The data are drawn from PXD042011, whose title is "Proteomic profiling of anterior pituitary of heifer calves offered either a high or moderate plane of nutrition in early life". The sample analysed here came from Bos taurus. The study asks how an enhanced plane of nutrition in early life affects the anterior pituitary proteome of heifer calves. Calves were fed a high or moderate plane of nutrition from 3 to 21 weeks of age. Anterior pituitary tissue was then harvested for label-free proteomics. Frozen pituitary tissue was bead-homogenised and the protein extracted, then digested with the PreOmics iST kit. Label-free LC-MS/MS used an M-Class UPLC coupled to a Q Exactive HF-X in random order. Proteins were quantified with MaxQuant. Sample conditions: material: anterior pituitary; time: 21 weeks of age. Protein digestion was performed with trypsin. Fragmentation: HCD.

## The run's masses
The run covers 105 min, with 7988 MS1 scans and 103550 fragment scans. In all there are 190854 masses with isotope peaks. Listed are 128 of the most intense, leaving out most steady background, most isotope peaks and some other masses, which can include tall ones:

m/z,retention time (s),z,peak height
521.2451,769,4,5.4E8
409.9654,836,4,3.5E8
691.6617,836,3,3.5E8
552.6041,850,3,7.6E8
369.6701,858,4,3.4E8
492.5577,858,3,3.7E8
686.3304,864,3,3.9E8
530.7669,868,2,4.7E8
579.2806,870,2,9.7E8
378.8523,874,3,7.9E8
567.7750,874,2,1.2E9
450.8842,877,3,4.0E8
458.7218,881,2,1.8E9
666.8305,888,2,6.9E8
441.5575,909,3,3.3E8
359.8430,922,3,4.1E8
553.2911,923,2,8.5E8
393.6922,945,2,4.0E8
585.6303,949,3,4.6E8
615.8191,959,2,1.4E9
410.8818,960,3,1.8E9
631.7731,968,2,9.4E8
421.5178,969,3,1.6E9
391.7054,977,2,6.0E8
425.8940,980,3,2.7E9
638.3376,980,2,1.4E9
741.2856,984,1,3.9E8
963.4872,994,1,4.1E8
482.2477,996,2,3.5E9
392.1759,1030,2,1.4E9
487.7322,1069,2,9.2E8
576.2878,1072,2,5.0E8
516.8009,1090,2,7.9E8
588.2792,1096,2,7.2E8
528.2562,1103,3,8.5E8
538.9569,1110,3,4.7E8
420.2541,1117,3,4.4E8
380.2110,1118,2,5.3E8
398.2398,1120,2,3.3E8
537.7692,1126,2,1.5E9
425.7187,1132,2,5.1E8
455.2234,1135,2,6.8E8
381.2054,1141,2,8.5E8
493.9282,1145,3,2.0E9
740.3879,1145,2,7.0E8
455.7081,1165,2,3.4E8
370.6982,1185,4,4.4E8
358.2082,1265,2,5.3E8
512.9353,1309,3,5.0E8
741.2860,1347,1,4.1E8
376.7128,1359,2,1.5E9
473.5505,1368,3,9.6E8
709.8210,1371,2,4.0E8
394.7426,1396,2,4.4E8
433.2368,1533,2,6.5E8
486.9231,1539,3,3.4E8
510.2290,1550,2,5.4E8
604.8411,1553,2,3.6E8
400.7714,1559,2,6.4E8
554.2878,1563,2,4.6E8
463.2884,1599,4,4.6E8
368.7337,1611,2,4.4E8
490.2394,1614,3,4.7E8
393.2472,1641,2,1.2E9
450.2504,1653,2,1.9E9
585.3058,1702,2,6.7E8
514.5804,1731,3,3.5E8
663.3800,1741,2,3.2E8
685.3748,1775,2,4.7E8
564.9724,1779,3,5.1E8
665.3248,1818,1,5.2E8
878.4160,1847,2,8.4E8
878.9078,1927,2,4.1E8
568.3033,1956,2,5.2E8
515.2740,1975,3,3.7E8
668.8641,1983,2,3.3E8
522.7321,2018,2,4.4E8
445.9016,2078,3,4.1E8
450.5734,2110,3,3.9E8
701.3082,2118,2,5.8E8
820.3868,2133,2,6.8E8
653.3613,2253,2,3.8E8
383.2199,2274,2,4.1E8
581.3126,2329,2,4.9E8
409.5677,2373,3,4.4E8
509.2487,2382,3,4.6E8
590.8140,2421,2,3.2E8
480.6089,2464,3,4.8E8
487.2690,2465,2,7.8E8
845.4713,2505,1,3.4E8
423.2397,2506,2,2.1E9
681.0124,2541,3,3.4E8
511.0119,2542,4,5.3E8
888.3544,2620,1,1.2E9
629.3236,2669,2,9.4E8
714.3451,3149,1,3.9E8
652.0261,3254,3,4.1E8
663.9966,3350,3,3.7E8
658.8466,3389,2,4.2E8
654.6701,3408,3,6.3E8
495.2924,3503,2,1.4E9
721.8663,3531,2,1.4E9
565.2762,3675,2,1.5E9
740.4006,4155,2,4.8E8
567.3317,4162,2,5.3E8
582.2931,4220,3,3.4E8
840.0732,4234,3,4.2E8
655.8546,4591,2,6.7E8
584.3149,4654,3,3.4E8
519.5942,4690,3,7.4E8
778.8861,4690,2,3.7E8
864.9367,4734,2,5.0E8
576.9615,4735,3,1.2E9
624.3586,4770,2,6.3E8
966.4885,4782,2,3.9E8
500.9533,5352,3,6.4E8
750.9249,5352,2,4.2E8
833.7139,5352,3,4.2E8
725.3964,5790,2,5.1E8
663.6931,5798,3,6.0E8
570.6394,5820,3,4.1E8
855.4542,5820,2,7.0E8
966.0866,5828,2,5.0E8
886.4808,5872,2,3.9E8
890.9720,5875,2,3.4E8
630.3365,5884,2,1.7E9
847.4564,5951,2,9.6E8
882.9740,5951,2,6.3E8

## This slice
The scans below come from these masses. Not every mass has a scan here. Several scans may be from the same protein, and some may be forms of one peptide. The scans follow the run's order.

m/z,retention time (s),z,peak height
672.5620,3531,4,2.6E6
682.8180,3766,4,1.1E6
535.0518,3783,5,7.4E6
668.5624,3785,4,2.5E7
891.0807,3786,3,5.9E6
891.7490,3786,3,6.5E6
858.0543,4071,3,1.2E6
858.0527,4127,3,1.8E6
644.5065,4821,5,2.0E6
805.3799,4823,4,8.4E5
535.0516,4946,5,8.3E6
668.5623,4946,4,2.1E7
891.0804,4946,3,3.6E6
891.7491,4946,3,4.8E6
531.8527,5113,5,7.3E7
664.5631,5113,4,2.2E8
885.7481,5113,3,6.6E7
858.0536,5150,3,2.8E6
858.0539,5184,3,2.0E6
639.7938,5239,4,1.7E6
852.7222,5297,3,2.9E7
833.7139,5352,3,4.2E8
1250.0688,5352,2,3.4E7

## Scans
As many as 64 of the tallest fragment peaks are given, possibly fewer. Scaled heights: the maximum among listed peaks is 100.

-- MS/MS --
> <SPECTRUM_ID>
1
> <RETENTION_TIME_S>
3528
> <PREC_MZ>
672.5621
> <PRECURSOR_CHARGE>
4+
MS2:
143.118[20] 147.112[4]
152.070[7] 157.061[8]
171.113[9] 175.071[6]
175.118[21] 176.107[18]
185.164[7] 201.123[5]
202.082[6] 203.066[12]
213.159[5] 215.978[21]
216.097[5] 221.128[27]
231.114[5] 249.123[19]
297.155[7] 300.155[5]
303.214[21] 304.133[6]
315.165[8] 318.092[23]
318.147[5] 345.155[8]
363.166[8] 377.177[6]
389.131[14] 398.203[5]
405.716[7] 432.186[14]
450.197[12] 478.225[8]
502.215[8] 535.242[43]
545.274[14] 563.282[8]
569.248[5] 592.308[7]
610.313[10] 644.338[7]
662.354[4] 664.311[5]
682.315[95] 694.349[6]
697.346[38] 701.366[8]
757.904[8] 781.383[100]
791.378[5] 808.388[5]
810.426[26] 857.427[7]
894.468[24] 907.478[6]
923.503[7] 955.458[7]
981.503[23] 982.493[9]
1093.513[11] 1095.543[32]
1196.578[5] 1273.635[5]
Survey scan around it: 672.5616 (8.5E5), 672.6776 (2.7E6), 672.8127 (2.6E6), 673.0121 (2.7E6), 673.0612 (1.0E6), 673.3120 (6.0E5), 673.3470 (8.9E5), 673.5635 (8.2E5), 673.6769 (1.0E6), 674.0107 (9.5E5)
Interpretation: AVM(+15.99)VSHYIHDLSSEM(+15.99)FNEFDKR
Match probability: 0.90
Other candidates: nothing close
From: Prolactin (PRL, P01239)
What each peak is:
| m/z | ion |
|---|---|
| 303.214 | y2 |
| 175.118 | y1 |
| 143.118 | a2 |
| 171.113 | b2 |
| 955.458 | y7 |
| 694.349 | y5 |
| 318.147 | b3 |
| 808.388 | y6 |

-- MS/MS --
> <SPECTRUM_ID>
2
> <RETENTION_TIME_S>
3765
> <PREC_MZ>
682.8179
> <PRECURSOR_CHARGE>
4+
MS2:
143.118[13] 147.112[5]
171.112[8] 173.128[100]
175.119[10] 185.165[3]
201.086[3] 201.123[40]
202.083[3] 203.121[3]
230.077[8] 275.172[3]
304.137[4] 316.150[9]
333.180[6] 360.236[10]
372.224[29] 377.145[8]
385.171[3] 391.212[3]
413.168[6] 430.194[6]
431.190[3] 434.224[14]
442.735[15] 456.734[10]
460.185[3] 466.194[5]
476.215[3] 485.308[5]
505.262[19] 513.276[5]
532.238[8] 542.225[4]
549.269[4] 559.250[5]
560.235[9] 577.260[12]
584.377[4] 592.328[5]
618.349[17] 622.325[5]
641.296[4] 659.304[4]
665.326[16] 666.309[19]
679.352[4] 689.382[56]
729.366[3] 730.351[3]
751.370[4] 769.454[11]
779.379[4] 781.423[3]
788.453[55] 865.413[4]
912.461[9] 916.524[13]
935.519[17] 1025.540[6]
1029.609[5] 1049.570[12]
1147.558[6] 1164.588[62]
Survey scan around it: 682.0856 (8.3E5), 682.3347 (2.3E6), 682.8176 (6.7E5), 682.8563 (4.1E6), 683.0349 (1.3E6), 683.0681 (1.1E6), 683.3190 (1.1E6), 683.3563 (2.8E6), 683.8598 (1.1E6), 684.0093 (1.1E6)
Interpretation: AVMVSHYIHDLSSEM(+15.99)FNEFDK(+57.02)R
Match probability: 0.25
Other candidates: AVM(+15.99)VSHYIHDLSSEMFNEFDK(+57.02)R (confidence 0.15)
The peaks do not settle the modification site.
From: Prolactin (PRL, P01239), if the peptide is right
What each peak is for the first candidate:
| m/z | ion |
|---|---|
| 143.118 | a2 |
| 175.119 | y1 |
| 360.236 | y2 |
| 171.112 | b2 |
| 430.194 | y9+++ |
| 622.325 | y4 |
| 865.413 | y6 |
| 751.370 | y5 |

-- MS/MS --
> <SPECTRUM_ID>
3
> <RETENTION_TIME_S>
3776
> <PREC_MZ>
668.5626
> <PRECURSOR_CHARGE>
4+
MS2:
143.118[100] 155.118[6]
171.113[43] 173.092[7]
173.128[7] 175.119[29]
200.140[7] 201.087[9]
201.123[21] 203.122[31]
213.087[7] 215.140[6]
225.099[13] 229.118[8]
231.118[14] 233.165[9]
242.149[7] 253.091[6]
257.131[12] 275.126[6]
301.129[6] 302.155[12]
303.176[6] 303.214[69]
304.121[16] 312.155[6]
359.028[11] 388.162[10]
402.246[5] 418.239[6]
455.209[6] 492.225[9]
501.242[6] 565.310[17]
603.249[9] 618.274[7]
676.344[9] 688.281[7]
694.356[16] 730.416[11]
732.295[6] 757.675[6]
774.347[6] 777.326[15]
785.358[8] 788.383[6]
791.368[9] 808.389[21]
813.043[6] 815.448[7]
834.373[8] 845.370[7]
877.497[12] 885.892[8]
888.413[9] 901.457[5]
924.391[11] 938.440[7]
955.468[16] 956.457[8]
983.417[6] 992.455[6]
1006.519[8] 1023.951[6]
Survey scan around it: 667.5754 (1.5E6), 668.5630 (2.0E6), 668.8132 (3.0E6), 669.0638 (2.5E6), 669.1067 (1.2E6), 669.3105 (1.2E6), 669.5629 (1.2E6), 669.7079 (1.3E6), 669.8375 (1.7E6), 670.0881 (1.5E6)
Relative to scan 1, this peptide measures about 16.00 Da lighter. Shared peaks include scan 1's b2, y1, y2, y5, y6 and y7. Shifted by that mass: scan 1's b3 to 302.155.
Interpretation: AVMVSHYIHDLSSEM(+15.99)FNEFDKR
Match probability: 0.99
Other candidates: nothing close
From: Prolactin (PRL, P01239)
What each peak is:
| m/z | ion |
|---|---|
| 143.118 | a2 |
| 303.214 | y2 |
| 171.113 | b2 |
| 203.122 | internal-VM-CO |
| 175.119 | y1 |
| 201.123 | internal-LS |
| 808.389 | y6 |
| 565.310 | y4 |
| 955.468 | y7 |
| 694.356 | y5 |
| 231.118 | internal-VM |
| 225.099 | internal-SH |
| 302.155 | b3 |
| 388.162 | internal-SHY |
| 676.344 | y5-H2O |
| 791.368 | y6-NH3 |
| 229.118 | internal-DL |
| 785.358 | b14++ |
| 834.373 | y20+++ |
| 885.892 | y14++ |
| 173.128 | internal-LS-CO |
| 938.440 | y7-NH3 |
| 418.239 | y3 |
| 253.091 | internal-HD |
| 301.129 | internal-HY |
| 757.675 | y18+++ |
| 788.383 | b7 |
| 1023.951 | y16++ |
| 455.209 | internal-MVSH |
| 501.242 | internal-SHYI |
| 901.457 | b8 |

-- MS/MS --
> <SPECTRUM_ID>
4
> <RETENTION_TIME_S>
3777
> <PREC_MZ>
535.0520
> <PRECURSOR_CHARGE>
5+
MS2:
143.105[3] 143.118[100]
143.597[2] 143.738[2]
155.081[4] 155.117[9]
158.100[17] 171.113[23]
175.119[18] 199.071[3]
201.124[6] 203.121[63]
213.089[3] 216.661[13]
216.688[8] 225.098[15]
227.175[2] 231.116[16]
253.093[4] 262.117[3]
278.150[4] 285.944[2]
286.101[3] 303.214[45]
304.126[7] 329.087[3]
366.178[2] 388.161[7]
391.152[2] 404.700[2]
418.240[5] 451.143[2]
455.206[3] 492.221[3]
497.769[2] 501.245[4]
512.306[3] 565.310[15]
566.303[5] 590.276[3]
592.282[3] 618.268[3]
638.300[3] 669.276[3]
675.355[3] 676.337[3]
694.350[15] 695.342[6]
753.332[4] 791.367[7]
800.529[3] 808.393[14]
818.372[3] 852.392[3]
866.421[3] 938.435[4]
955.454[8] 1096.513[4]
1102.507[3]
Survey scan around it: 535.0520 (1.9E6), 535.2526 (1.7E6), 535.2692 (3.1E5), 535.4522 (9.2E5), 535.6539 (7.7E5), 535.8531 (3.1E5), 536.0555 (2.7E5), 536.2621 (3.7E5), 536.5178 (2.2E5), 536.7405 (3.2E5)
The same neutral mass as scan 3, at another charge and at about the same time. A modification may sit on another residue here, which would move the fragments between the two sites. Shared peaks include scan 3's b2, y1, y2, y3, y4, y5, y6 and y7.
Interpretation: AVM(+15.99)VSHYIHDLSSEMFNEFDKR
Match probability: 0.50
Other candidates: AVMVSHYIHDLSSEM(+15.99)FNEFDKR (confidence 0.35)
The peaks do not settle the modification site.
From: Prolactin (PRL, P01239)
What each peak is for the first candidate:
| m/z | ion |
|---|---|
| 143.118 | a2 |
| 303.214 | y2 |
| 171.113 | b2 |
| 175.119 | y1 |
| 694.350 | y5 |
| 225.098 | internal-SH |
| 565.310 | y4 |
| 808.393 | y6 |
| 955.454 | y7 |
| 388.161 | internal-SHY |
| 791.367 | y6-NH3 |
| 201.124 | internal-LS |
| 418.240 | y3 |
| 253.093 | internal-HD |
| 501.245 | internal-SHYI |
| 938.435 | y7-NH3 |
| 262.117 | internal-FN |
| 676.337 | y5-H2O |
| 143.597 | y2-NH3++ |
| 366.178 | internal-IHD |
| 404.700 | y6++ |

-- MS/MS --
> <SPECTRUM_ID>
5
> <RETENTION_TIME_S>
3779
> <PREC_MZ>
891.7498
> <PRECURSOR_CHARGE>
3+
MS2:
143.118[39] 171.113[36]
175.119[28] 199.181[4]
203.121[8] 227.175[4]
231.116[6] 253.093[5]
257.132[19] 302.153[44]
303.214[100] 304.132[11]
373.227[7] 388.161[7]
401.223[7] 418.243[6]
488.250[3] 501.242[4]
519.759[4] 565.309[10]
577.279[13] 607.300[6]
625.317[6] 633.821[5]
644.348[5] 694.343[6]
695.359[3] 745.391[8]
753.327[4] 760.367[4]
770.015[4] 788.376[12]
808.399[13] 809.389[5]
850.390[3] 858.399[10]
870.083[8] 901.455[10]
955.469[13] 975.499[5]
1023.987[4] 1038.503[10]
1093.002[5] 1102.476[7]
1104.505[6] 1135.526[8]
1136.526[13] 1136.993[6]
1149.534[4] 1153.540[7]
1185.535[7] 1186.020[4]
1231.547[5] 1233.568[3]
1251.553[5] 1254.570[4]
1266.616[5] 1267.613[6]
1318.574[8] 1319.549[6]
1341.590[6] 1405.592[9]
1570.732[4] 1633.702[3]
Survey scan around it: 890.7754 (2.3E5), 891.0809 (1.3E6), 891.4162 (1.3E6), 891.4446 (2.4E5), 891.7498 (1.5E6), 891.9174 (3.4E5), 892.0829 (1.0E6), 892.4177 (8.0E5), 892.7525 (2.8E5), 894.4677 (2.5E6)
Interpretation: AVMVSHYIHDLSSEM(+15.99)FNEFDKR selected as M+2
Match probability: 0.99
Other candidates: nothing close
From: Prolactin (PRL, P01239)
What each peak is:
| m/z | ion |
|---|---|
| 303.214 | y2 |
| 302.153 | b3 |
| 143.118 | a2 |
| 171.113 | b2 |
| 175.119 | y1 |
| 955.469 | y7 |
| 577.279 | b10++ |
| 808.399 | y6 |
| 1136.526 | b10-H2O M+1 |
| 788.376 | b7 |
| 565.309 | y4 |
| 901.455 | b8 |
| 1038.503 | b9 |
| 1405.592 | y11 |
| 203.121 | internal-VM-CO |
| 1135.526 | b10-H2O |
| 1318.574 | y10 |
| 373.227 | a4 |
| 1185.535 | y19++ |
| 388.161 | internal-SHY |
| 401.223 | b4 |
| 1153.540 | b10 |
| 625.317 | b6 |
| 418.243 | y3 |
| 231.116 | internal-VM |
| 1267.613 | b11 M+1 |
| 607.300 | b6-H2O |
| 694.343 | y5 |
| 1231.547 | y9 |
| 1266.616 | b11 |
| 253.093 | internal-HD |
| 633.821 | b11++ |
| 501.242 | internal-SHYI |
| 1254.570 | y10-CH4SO |
| 519.759 | b9++ |
| 1633.702 | y13 |
| 488.250 | b5 |

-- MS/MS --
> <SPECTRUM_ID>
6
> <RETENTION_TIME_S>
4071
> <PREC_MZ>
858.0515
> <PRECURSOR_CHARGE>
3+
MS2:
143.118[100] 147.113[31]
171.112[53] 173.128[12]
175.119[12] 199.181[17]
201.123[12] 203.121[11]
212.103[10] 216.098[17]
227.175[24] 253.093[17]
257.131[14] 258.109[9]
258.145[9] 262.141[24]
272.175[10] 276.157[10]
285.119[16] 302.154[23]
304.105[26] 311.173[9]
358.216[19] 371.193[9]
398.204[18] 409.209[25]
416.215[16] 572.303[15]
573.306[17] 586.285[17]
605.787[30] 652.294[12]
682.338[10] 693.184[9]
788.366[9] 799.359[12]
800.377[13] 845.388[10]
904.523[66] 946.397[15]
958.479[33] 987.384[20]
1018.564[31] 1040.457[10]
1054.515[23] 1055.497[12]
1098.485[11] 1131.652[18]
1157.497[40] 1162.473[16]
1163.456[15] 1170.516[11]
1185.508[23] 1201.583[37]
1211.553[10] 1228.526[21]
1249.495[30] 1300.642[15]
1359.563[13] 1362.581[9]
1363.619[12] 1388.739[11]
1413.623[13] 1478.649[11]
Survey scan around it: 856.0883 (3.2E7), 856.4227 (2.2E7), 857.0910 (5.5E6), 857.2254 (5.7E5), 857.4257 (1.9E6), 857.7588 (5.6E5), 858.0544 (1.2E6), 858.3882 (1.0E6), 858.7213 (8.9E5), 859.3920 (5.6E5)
Interpretation: AVMVSH(+57.02)YIHDLSSEM(+15.99)FNEFDK
Match probability: 0.70
Other candidates: nothing close
From: Prolactin (PRL, P01239), if the peptide is right
What each peak is:
| m/z | ion |
|---|---|
| 143.118 | a2 |
| 171.112 | b2 |
| 958.479 | b8 |
| 147.113 | y1 |
| 605.787 | b10++ |
| 1249.495 | y10 |
| 409.209 | y3 |
| 262.141 | y2 |
| 1185.508 | y10-CH4SO |
| 302.154 | b3 |
| 1162.473 | y9 |
| 946.397 | y7 |
| 1413.623 | y12-CH4SO |
| 799.359 | y6 |
| 652.294 | y5 |
| 845.388 | b7 |
| 682.338 | b6 |
| 1362.581 | y11 |

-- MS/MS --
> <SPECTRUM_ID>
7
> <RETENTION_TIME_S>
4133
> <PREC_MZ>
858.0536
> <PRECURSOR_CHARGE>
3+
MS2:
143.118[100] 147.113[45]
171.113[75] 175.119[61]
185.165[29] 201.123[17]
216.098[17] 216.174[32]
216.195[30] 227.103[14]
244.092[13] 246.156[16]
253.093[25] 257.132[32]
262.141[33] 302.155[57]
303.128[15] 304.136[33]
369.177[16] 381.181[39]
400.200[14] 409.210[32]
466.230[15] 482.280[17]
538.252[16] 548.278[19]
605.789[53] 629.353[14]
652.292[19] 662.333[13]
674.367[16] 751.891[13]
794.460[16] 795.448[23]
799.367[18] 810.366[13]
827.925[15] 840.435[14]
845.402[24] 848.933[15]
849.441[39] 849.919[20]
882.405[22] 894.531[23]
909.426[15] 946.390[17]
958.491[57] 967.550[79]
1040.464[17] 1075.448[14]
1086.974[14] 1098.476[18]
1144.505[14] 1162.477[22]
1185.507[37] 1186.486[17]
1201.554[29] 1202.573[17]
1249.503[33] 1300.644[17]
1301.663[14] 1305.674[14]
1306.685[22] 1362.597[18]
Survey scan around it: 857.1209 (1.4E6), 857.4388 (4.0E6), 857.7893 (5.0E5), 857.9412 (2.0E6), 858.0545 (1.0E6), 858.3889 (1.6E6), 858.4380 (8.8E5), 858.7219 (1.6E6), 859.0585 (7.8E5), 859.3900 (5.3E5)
Interpretation: AVMVSH(+57.02)YIHDLSSEM(+15.99)FNEFDK
Match probability: 0.70
Other candidates: nothing close
From: Prolactin (PRL, P01239), if the peptide is right
What each peak is:
| m/z | ion |
|---|---|
| 143.118 | a2 |
| 171.113 | b2 |
| 958.491 | b8 |
| 302.155 | b3 |
| 605.789 | b10++ |
| 147.113 | y1 |
| 1185.507 | y10-CH4SO |
| 1249.503 | y10 |
| 262.141 | y2 |
| 409.210 | y3 |
| 845.402 | b7 |
| 1162.477 | y9 |
| 882.405 | y7-CH4SO |
| 652.292 | y5 |
| 548.278 | b9++ |
| 1098.476 | y9-CH4SO |
| 799.367 | y6 |
| 1362.597 | y11 |
| 946.390 | y7 |
| 538.252 | y4 |
| 1075.448 | y8 |
| 662.333 | b11++ |

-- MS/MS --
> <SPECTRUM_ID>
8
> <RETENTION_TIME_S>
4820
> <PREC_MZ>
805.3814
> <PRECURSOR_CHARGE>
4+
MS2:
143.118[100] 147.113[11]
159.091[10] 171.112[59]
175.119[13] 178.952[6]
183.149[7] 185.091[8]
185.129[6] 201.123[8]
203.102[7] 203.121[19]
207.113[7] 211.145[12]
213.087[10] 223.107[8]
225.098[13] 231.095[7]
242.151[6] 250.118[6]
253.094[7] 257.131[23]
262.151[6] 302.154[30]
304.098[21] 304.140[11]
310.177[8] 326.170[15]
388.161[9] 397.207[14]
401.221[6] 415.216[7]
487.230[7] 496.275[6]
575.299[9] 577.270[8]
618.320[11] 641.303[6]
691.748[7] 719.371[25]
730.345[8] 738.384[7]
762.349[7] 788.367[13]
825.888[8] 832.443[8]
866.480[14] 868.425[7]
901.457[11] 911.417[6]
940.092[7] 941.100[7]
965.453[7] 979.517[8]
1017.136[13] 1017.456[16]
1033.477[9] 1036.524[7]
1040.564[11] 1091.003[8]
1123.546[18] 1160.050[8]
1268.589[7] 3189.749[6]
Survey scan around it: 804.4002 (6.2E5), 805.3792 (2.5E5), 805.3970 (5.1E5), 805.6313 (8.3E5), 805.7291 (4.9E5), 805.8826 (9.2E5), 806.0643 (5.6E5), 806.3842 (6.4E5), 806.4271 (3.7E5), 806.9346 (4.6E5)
Compared with scan 3, this peptide measures about 547.28 Da heavier. The peaks in common include scan 3's b2, b3, b7 and b8. Moved by the same mass, divided by the ion's charge: that scan's y18+++ to 940.092 (y23+++ here).
Interpretation: AVMVSHYIHDLSSEM(+15.99)FNEFDKRYAQGK
Match probability: 0.90
Other candidates: nothing close
From: Prolactin (PRL, P01239)
What each peak is:
| m/z | ion |
|---|---|
| 143.118 | a2 |
| 171.112 | b2 |
| 302.154 | b3 |
| 788.367 | b7 |
| 901.457 | b8 |
| 147.113 | y1 |
| 388.161 | internal-SHY |
| 1033.477 | y17++ |
| 577.270 | b10++ |
| 1091.003 | y18++ |
| 940.092 | y23+++ |
| 487.230 | internal-VSHY |
| 401.221 | b4 |
Likely interfering peptide: ETLAVNYEKEEEFLTNELSR (3+, m/z 805.40): y1 175.119, b2 231.095, y2 262.151, b4 415.216, y5 618.320, y6 719.371, y8 979.517

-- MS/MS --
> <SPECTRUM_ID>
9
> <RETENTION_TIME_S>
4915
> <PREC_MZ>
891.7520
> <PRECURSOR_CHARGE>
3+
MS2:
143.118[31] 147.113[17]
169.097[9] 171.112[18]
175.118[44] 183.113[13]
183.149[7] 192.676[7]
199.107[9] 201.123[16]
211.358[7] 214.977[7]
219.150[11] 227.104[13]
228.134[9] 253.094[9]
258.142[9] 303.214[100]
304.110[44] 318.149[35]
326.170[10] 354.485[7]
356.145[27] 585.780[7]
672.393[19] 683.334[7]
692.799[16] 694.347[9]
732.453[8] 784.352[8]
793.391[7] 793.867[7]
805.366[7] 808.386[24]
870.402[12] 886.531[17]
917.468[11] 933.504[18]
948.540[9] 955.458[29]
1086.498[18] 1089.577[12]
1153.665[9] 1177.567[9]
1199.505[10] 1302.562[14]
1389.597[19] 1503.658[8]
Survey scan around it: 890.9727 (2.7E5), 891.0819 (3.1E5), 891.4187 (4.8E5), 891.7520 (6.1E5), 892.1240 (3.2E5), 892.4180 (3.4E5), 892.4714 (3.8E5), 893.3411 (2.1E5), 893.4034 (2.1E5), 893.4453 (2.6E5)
Interpretation: AVM(+15.99)VSHYIHDLSSEMFNEFDKR selected as M+2
Match probability: 0.98
Other candidates: nothing close
From: Prolactin (PRL, P01239)
What each peak is:
| m/z | ion |
|---|---|
| 303.214 | y2 |
| 175.118 | y1 |
| 318.149 | b3 |
| 143.118 | a2 |
| 955.458 | y7 |
| 808.386 | y6 |
| 1389.597 | y11 |
| 171.112 | b2 |
| 1086.498 | y8 |
| 201.123 | internal-LS |
| 1302.562 | y10 |
| 183.113 | internal-LS-H2O |
| 917.468 | b8 |
| 253.094 | internal-HD |
| 694.347 | y5 |
| 1177.567 | y19++ |
| 784.352 | b14-H2O++ |

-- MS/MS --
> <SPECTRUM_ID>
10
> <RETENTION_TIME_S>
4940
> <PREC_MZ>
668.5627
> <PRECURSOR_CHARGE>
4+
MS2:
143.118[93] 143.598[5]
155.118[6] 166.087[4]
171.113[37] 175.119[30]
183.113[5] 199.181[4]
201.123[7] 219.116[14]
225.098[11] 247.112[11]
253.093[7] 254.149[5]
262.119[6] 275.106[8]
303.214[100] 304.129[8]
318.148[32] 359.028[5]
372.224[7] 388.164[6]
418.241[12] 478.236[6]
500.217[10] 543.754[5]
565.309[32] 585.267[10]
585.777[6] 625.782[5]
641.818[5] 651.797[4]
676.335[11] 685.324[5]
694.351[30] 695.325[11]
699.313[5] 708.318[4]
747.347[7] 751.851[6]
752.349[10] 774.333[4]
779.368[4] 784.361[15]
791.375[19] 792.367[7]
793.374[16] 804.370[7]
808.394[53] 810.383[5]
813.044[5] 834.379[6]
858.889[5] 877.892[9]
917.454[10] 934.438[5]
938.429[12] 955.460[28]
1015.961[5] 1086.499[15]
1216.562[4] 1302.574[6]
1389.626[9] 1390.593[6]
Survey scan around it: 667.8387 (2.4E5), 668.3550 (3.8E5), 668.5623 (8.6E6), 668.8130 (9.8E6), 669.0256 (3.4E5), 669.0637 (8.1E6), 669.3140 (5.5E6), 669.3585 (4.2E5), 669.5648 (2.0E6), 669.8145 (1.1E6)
The same precursor as scan 3, but 19 min later. A modification may sit on another residue here, which would move the fragments between the two sites. Recurring here: that scan's y1, y2, y3, y4, y5, y6, y7 and y20+++.
Interpretation: AVM(+15.99)VSHYIHDLSSEMFNEFDKR
Match probability: 0.99
Other candidates: nothing close
From: Prolactin (PRL, P01239)
What each peak is:
| m/z | ion |
|---|---|
| 303.214 | y2 |
| 143.118 | a2 |
| 808.394 | y6 |
| 171.113 | b2 |
| 318.148 | b3 |
| 565.309 | y4 |
| 175.119 | y1 |
| 694.351 | y5 |
| 955.460 | y7 |
| 791.375 | y6-NH3 |
| 793.374 | b14++ |
| 1086.499 | y8 |
| 784.361 | b14-H2O++ |
| 219.116 | internal-VM(+15.99)-CO |
| 418.241 | y3 |
| 938.429 | y7-NH3 |
| 247.112 | internal-VM(+15.99) |
| 676.335 | y5-H2O |
| 225.098 | internal-SH |
| 917.454 | b8 |
| 752.349 | y18+++ |
| 585.267 | b10++ |
| 877.892 | y14++ |
| 253.093 | internal-HD |
| 804.370 | b7 |
| 201.123 | internal-LS |
| 834.379 | y20+++ |
| 478.236 | y7++ |
| 388.164 | internal-SHY |
| 751.851 | y12++ |
| 262.119 | internal-FN |
| 1302.574 | y10 |
| 1015.961 | y16++ |
| 143.598 | y2-NH3++ |
| 254.149 | b3-CH4SO |
| 543.754 | y8++ |
| 934.438 | y15++ |
| 641.818 | b11++ |
| 183.113 | internal-LS-H2O |
| 858.889 | b15++ |
| 651.797 | y10++ |

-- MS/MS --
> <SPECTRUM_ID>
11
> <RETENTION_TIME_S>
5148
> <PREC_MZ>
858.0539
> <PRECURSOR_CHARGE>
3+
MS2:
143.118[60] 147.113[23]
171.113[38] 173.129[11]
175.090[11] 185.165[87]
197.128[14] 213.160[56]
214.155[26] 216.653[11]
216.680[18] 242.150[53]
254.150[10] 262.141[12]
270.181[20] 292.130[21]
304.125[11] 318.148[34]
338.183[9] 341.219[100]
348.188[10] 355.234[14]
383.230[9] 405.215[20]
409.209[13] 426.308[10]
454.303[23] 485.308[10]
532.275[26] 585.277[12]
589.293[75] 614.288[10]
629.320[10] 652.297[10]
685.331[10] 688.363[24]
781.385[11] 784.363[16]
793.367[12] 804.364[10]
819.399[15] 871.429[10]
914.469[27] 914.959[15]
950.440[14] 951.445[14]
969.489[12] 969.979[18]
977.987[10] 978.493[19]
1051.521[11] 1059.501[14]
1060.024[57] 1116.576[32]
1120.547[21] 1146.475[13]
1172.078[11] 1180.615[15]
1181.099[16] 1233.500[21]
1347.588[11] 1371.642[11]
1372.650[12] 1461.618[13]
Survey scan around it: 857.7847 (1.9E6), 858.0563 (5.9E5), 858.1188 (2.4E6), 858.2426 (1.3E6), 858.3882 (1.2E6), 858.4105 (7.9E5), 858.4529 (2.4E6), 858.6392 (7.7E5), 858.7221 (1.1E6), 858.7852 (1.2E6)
Relative to scan 10, the neutral mass is about 99.08 Da lighter. The peaks in common include that scan's b2, b3 and b7.
Interpretation: AVM(+15.99)VSHYIH(+57.02)DLSSEMFNEFDK
Match probability: 0.50
Other candidates: AVM(+15.99)VSHYIHDLSSEM(+57.02)FNEFDK (confidence 0.10); AVM(+15.99)VSH(+57.02)YIHDLSSEMFNEFDK (confidence 0.05)
The peaks do not settle the modification site.
From: Prolactin (PRL, P01239), if the peptide is right
What each peak is for the first candidate:
| m/z | ion |
|---|---|
| 143.118 | a2 |
| 171.113 | b2 |
| 318.148 | b3 |
| 147.113 | y1 |
| 1233.500 | y10 |
| 1461.618 | y12 |
| 1146.475 | y9 |
| 409.209 | y3 |
| 262.141 | y2 |
| 254.150 | b3-CH4SO |
| 652.297 | y5 |
| 804.364 | b7 |

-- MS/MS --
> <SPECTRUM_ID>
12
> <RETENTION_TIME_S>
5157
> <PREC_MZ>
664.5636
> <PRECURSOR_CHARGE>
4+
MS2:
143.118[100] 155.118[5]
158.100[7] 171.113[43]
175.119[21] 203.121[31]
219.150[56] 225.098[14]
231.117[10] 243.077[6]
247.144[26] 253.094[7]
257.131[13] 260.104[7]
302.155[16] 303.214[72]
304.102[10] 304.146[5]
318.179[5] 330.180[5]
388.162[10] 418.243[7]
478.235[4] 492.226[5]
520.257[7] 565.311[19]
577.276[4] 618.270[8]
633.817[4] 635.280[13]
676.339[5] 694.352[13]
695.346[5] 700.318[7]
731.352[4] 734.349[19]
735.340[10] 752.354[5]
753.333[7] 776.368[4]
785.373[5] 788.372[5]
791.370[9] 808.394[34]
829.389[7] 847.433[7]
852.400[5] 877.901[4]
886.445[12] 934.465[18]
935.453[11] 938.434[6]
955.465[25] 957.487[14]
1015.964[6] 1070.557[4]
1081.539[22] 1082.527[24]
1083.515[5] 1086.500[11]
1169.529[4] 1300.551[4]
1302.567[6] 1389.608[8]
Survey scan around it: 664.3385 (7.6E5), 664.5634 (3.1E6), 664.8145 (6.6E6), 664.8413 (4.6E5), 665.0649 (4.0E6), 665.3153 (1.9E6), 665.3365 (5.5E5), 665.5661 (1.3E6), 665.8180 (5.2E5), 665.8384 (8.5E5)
Compared with scan 3, this peptide measures about 16.00 Da lighter. Recurring here: that scan's b14++, y1, y2, y3, y4, y5, y6 and y7. Moved by the same mass, divided by the ion's charge: that scan's y14++ to 877.901, y16++ to 1015.964, y18+++ to 752.354.
Interpretation: AVMVSHYIHDLSSEMFNEFDKR
Match probability: 0.99
Other candidates: nothing close
From: Prolactin (PRL, P01239)
What each peak is:
| m/z | ion |
|---|---|
| 143.118 | a2 |
| 303.214 | y2 |
| 171.113 | b2 |
| 808.394 | y6 |
| 203.121 | internal-VM-CO |
| 955.465 | y7 |
| 175.119 | y1 |
| 565.311 | y4 |
| 302.155 | b3 |
| 225.098 | internal-SH |
| 694.352 | y5 |
| 1086.500 | y8 |
| 231.117 | internal-VM |
| 388.162 | internal-SHY |
| 791.370 | y6-NH3 |
| 1389.608 | y11 |
| 253.094 | internal-HD |
| 418.243 | y3 |
| 1302.567 | y10 |
| 938.434 | y7-NH3 |
| 1015.964 | y16++ |
| 676.339 | y5-H2O |
| 785.373 | b14++ |
| 788.372 | b7 |
| 752.354 | y18+++ |
| 776.368 | b14-H2O++ |
| 633.817 | b11++ |
| 478.235 | y7++ |
| 577.276 | b10++ |
| 877.901 | y14++ |

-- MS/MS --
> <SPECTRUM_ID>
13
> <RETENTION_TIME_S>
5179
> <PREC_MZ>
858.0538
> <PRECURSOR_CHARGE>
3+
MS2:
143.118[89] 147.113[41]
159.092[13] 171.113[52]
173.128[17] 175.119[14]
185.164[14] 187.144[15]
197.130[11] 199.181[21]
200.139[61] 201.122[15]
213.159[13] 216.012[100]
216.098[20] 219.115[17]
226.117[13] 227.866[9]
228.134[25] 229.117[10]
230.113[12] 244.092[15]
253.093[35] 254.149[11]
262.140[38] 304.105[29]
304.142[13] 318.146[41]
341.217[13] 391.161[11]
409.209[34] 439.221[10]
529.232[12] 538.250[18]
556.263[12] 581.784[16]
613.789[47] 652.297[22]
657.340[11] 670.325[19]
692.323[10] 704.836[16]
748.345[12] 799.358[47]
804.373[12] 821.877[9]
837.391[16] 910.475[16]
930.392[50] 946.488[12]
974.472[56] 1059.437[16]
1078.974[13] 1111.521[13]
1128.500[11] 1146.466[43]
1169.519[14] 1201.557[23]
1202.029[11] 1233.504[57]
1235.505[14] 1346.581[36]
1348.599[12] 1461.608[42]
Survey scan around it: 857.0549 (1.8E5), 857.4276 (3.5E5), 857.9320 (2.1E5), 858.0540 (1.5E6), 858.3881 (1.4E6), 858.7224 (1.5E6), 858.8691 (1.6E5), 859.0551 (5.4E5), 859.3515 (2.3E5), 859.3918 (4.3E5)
Interpretation: AVM(+15.99)VSH(+57.02)YIHDLSSEMFNEFDK
Match probability: 0.60
Other candidates: AVM(+15.99)VSHYIH(+57.02)DLSSEMFNEFDK (confidence 0.05)
The peaks do not settle the modification site.
From: Prolactin (PRL, P01239), if the peptide is right
What each peak is for the first candidate:
| m/z | ion |
|---|---|
| 143.118 | a2 |
| 1233.504 | y10 |
| 974.472 | b8 |
| 171.113 | b2 |
| 930.392 | y7 |
| 613.789 | b10++ |
| 799.358 | y6 |
| 1146.466 | y9 |
| 1461.608 | y12 |
| 147.113 | y1 |
| 318.146 | b3 |
| 262.140 | y2 |
| 1346.581 | y11 |
| 253.093 | internal-HD |
| 409.209 | y3 |
| 652.297 | y5 |
| 216.098 | internal-NE-CO |
| 670.325 | b11++ |
| 538.250 | y4 |
| 173.128 | internal-LS-CO |
| 910.475 | b8-CH4SO |
| 1059.437 | y8 |
| 704.836 | b12-H2O++ |
| 201.122 | internal-LS |
| 244.092 | internal-NE |
| 1111.521 | b9 |
| 748.345 | b13-H2O++ |
| 556.263 | b9++ |
| 391.161 | internal-FNE |
| 254.149 | b3-CH4SO |
| 229.117 | internal-DL |
| 821.877 | b14++ |

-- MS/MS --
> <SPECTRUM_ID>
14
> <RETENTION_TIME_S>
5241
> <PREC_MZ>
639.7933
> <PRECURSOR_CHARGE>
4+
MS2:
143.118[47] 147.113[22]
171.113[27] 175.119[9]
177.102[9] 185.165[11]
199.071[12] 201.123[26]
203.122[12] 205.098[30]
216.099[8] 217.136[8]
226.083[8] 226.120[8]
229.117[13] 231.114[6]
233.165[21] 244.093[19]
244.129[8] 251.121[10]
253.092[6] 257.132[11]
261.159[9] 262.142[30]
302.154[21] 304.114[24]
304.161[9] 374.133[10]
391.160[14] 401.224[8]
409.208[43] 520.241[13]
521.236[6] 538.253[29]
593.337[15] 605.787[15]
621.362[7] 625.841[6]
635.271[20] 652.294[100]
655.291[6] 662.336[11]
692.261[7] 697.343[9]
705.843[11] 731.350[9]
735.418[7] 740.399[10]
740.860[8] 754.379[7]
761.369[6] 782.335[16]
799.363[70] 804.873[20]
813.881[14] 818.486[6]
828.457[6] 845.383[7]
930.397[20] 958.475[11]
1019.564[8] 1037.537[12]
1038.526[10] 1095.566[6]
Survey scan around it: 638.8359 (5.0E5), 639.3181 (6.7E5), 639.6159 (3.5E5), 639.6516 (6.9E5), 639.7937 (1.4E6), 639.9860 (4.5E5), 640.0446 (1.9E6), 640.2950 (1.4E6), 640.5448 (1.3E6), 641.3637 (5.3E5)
Compared with scan 8, this peptide measures about 662.35 Da lighter. Recurring here: that scan's b2, b3, b4 and y1.
Interpretation: AVMVSH(+57.02)YIHDLSSEMFNEFDK
Match probability: 0.60
Other candidates: AVMVSHYIH(+57.02)DLSSEMFNEFDK (confidence 0.10)
The peaks do not settle the modification site.
From: Prolactin (PRL, P01239), if the peptide is right
What each peak is for the first candidate:
| m/z | ion |
|---|---|
| 652.294 | y5 |
| 799.363 | y6 |
| 143.118 | a2 |
| 409.208 | y3 |
| 262.142 | y2 |
| 538.253 | y4 |
| 171.113 | b2 |
| 201.123 | internal-LS |
| 304.114 | internal-SSE |
| 147.113 | y1 |
| 302.154 | b3 |
| 635.271 | y5-NH3 |
| 930.397 | y7 |
| 804.873 | b14-H2O++ |
| 244.093 | internal-NE |
| 782.335 | y6-NH3 |
| 605.787 | b10++ |
| 391.160 | internal-FNE |
| 813.881 | b14++ |
| 520.241 | y4-H2O |
| 229.117 | internal-DL |
| 203.122 | internal-VM-CO |
| 705.843 | b12++ |
| 662.336 | b11++ |
| 958.475 | b8 |
| 244.129 | y2-H2O |
| 401.224 | b4 |
| 216.099 | internal-NE-CO |
| 226.083 | internal-NE-H2O |
| 845.383 | b7 |
| 253.092 | internal-HD |
| 231.114 | internal-VM |

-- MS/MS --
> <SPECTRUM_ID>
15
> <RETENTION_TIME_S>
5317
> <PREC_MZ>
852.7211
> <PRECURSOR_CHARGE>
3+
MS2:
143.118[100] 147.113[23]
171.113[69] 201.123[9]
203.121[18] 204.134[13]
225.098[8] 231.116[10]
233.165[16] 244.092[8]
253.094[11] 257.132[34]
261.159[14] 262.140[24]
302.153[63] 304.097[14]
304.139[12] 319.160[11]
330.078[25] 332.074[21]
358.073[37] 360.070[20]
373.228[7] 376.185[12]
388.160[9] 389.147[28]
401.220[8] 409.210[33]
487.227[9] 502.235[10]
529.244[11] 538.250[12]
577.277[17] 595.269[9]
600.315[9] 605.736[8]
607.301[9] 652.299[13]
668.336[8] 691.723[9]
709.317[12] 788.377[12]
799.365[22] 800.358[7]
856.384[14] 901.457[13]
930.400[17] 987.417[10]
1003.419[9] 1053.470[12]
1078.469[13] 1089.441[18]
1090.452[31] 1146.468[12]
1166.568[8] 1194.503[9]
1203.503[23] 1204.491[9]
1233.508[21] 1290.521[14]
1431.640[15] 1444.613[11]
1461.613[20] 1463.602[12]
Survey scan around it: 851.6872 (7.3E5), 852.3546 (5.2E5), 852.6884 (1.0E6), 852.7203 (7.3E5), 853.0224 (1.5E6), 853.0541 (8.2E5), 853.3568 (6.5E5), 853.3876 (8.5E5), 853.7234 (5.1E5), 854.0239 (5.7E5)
Interpretation: AVMVSHYIH(+57.02)DLSSEMFNEFDK
Match probability: 0.35
Other candidates: AVMVSHYIHDLSSEMFNE(+57.02)FDK (confidence 0.15); AVMVSHYIHDLSSE(+57.02)MFNEFDK (confidence 0.15); AVMVSHYIHDLSSEM(+57.02)FNEFDK (confidence 0.05)
The peaks do not settle the modification site.
From: Prolactin (PRL, P01239), if the peptide is right
What each peak is for the first candidate:
| m/z | ion |
|---|---|
| 143.118 | a2 |
| 171.113 | b2 |
| 302.153 | b3 |
| 409.210 | y3 |
| 262.140 | y2 |
| 147.113 | y1 |
| 799.365 | y6 |
| 1233.508 | y10 |
| 1461.613 | y12 |
| 203.121 | internal-VM-CO |
| 930.400 | y7 |
| 1078.469 | y17++ |
| 901.457 | b8 |
| 652.299 | y5 |
| 1146.468 | y9 |
| 788.377 | b7 |
| 538.250 | y4 |
| 1444.613 | y12-NH3 |
| 231.116 | internal-VM |
| 487.227 | internal-VSHY |
| 388.160 | internal-SHY |
| 201.123 | internal-LS |
| 607.301 | b6-H2O |
| 225.098 | internal-SH |
| 244.092 | internal-NE |
| 401.220 | b4 |
| 373.228 | a4 |

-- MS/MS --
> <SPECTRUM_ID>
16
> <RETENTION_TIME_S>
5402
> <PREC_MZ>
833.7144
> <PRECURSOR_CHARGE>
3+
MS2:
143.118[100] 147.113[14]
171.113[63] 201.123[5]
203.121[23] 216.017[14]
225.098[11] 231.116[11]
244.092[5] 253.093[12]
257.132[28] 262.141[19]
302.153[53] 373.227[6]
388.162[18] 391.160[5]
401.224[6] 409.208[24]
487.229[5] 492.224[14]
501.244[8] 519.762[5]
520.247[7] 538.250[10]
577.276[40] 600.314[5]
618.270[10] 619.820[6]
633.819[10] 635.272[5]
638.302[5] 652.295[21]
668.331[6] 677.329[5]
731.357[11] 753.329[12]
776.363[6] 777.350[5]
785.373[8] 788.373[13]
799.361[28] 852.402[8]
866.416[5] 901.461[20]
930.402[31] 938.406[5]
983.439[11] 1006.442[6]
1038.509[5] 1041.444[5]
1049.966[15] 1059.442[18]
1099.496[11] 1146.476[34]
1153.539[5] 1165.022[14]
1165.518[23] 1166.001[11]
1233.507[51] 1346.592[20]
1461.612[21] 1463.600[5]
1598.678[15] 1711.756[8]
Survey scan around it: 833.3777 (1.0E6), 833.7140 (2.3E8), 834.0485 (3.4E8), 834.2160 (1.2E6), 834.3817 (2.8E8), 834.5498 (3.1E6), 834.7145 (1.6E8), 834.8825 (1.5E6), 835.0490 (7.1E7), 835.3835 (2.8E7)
Compared with scan 12, this peptide measures about 156.10 Da lighter. Recurring here: that scan's b2, b3, b7, b10++, b11++ and b14++. Shifted by that mass: scan 12's y2 to 147.113 (y1 here), y3 to 262.141 (y2 here), y4 to 409.208 (y3 here), y5 to 538.250 (y4 here), y6 to 652.295 (y5 here).
Interpretation: AVMVSHYIHDLSSEMFNEFDK
Match probability: 0.99
Other candidates: nothing close
From: Prolactin (PRL, P01239)
What each peak is:
| m/z | ion |
|---|---|
| 143.118 | a2 |
| 171.113 | b2 |
| 302.153 | b3 |
| 1233.507 | y10 |
| 577.276 | b10++ |
| 1146.476 | y9 |
| 930.402 | y7 |
| 799.361 | y6 |
| 409.208 | y3 |
| 203.121 | internal-VM-CO |
| 1165.518 | y19++ M+1 |
| 652.295 | y5 |
| 1461.612 | y12 |
| 1346.592 | y11 |
| 901.461 | b8 |
| 262.141 | y2 |
| 1059.442 | y8 |
| 388.162 | internal-SHY |
| 1598.678 | y13 |
| 1049.966 | y17++ |
| 147.113 | y1 |
| 1165.022 | y19++ |
| 788.373 | b7 |
| 253.093 | internal-HD |
| 231.116 | internal-VM |
| 225.098 | internal-SH |
| 1099.496 | y18++ |
| 538.250 | y4 |
| 633.819 | b11++ |
| 501.244 | internal-SHYI |
| 1711.756 | y14 |
| 785.373 | b14++ |
| 668.331 | b12-H2O++ |
| 776.363 | b14-H2O++ |
| 1006.442 | y16++ |
| 401.224 | b4 |
| 373.227 | a4 |
| 487.229 | internal-VSHY |
| 1153.539 | b10 |
| 677.329 | b12++ |
| 391.160 | internal-FNE |
| 244.092 | internal-NE |
| 1038.509 | b9 |
| 1041.444 | y8-H2O |
| 519.762 | b9++ |
| 201.123 | internal-LS |
| 635.272 | y5-NH3 |

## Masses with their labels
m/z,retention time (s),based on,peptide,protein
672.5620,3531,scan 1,AVM(+15.99)VSHYIHDLSSEM(+15.99)FNEFDKR,PRL
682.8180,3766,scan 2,AVMVSHYIHDLSSEM(+15.99)FNEFDK(+57.02)R (only a guess),"PRL, if the peptide is right"
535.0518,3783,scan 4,AVM(+15.99)VSHYIHDLSSEMFNEFDKR (site uncertain),PRL
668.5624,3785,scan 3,AVMVSHYIHDLSSEM(+15.99)FNEFDKR,PRL
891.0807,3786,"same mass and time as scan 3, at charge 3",AVMVSHYIHDLSSEM(+15.99)FNEFDKR,PRL
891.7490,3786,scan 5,AVMVSHYIHDLSSEM(+15.99)FNEFDKR selected as M+2,PRL
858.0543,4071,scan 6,AVMVSH(+57.02)YIHDLSSEM(+15.99)FNEFDK (uncertain),"PRL, if the peptide is right"
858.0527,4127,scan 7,AVMVSH(+57.02)YIHDLSSEM(+15.99)FNEFDK (uncertain),"PRL, if the peptide is right"
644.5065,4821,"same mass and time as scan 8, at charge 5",AVMVSHYIHDLSSEM(+15.99)FNEFDKRYAQGK,PRL
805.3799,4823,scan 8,AVMVSHYIHDLSSEM(+15.99)FNEFDKRYAQGK,PRL
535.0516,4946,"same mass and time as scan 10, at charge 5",AVM(+15.99)VSHYIHDLSSEMFNEFDKR,PRL
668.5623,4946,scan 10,AVM(+15.99)VSHYIHDLSSEMFNEFDKR,PRL
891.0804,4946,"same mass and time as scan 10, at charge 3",AVM(+15.99)VSHYIHDLSSEMFNEFDKR,PRL
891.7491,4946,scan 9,AVM(+15.99)VSHYIHDLSSEMFNEFDKR selected as M+2,PRL
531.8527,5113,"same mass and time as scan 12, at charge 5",AVMVSHYIHDLSSEMFNEFDKR,PRL
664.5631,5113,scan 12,AVMVSHYIHDLSSEMFNEFDKR,PRL
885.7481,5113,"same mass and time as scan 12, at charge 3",AVMVSHYIHDLSSEMFNEFDKR,PRL
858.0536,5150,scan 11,AVM(+15.99)VSHYIH(+57.02)DLSSEMFNEFDK (uncertain),"PRL, if the peptide is right"
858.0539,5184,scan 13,AVM(+15.99)VSH(+57.02)YIHDLSSEMFNEFDK (uncertain),"PRL, if the peptide is right"
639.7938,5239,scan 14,AVMVSH(+57.02)YIHDLSSEMFNEFDK (uncertain),"PRL, if the peptide is right"
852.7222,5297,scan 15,AVMVSHYIH(+57.02)DLSSEMFNEFDK (only a guess),"PRL, if the peptide is right"
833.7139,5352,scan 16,AVMVSHYIHDLSSEMFNEFDK,PRL
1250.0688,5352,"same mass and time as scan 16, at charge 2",AVMVSHYIHDLSSEMFNEFDK,PRL

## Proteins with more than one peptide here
- Scans 1, 3, 4, 5, 8, 9, 10, 12 and 16: 3 peptides of Prolactin (PRL, P01239). These scans cover residues 52-78 of its 229 residues. Scans 2, 6, 7, 11, 13, 14 and 15 may belong here too.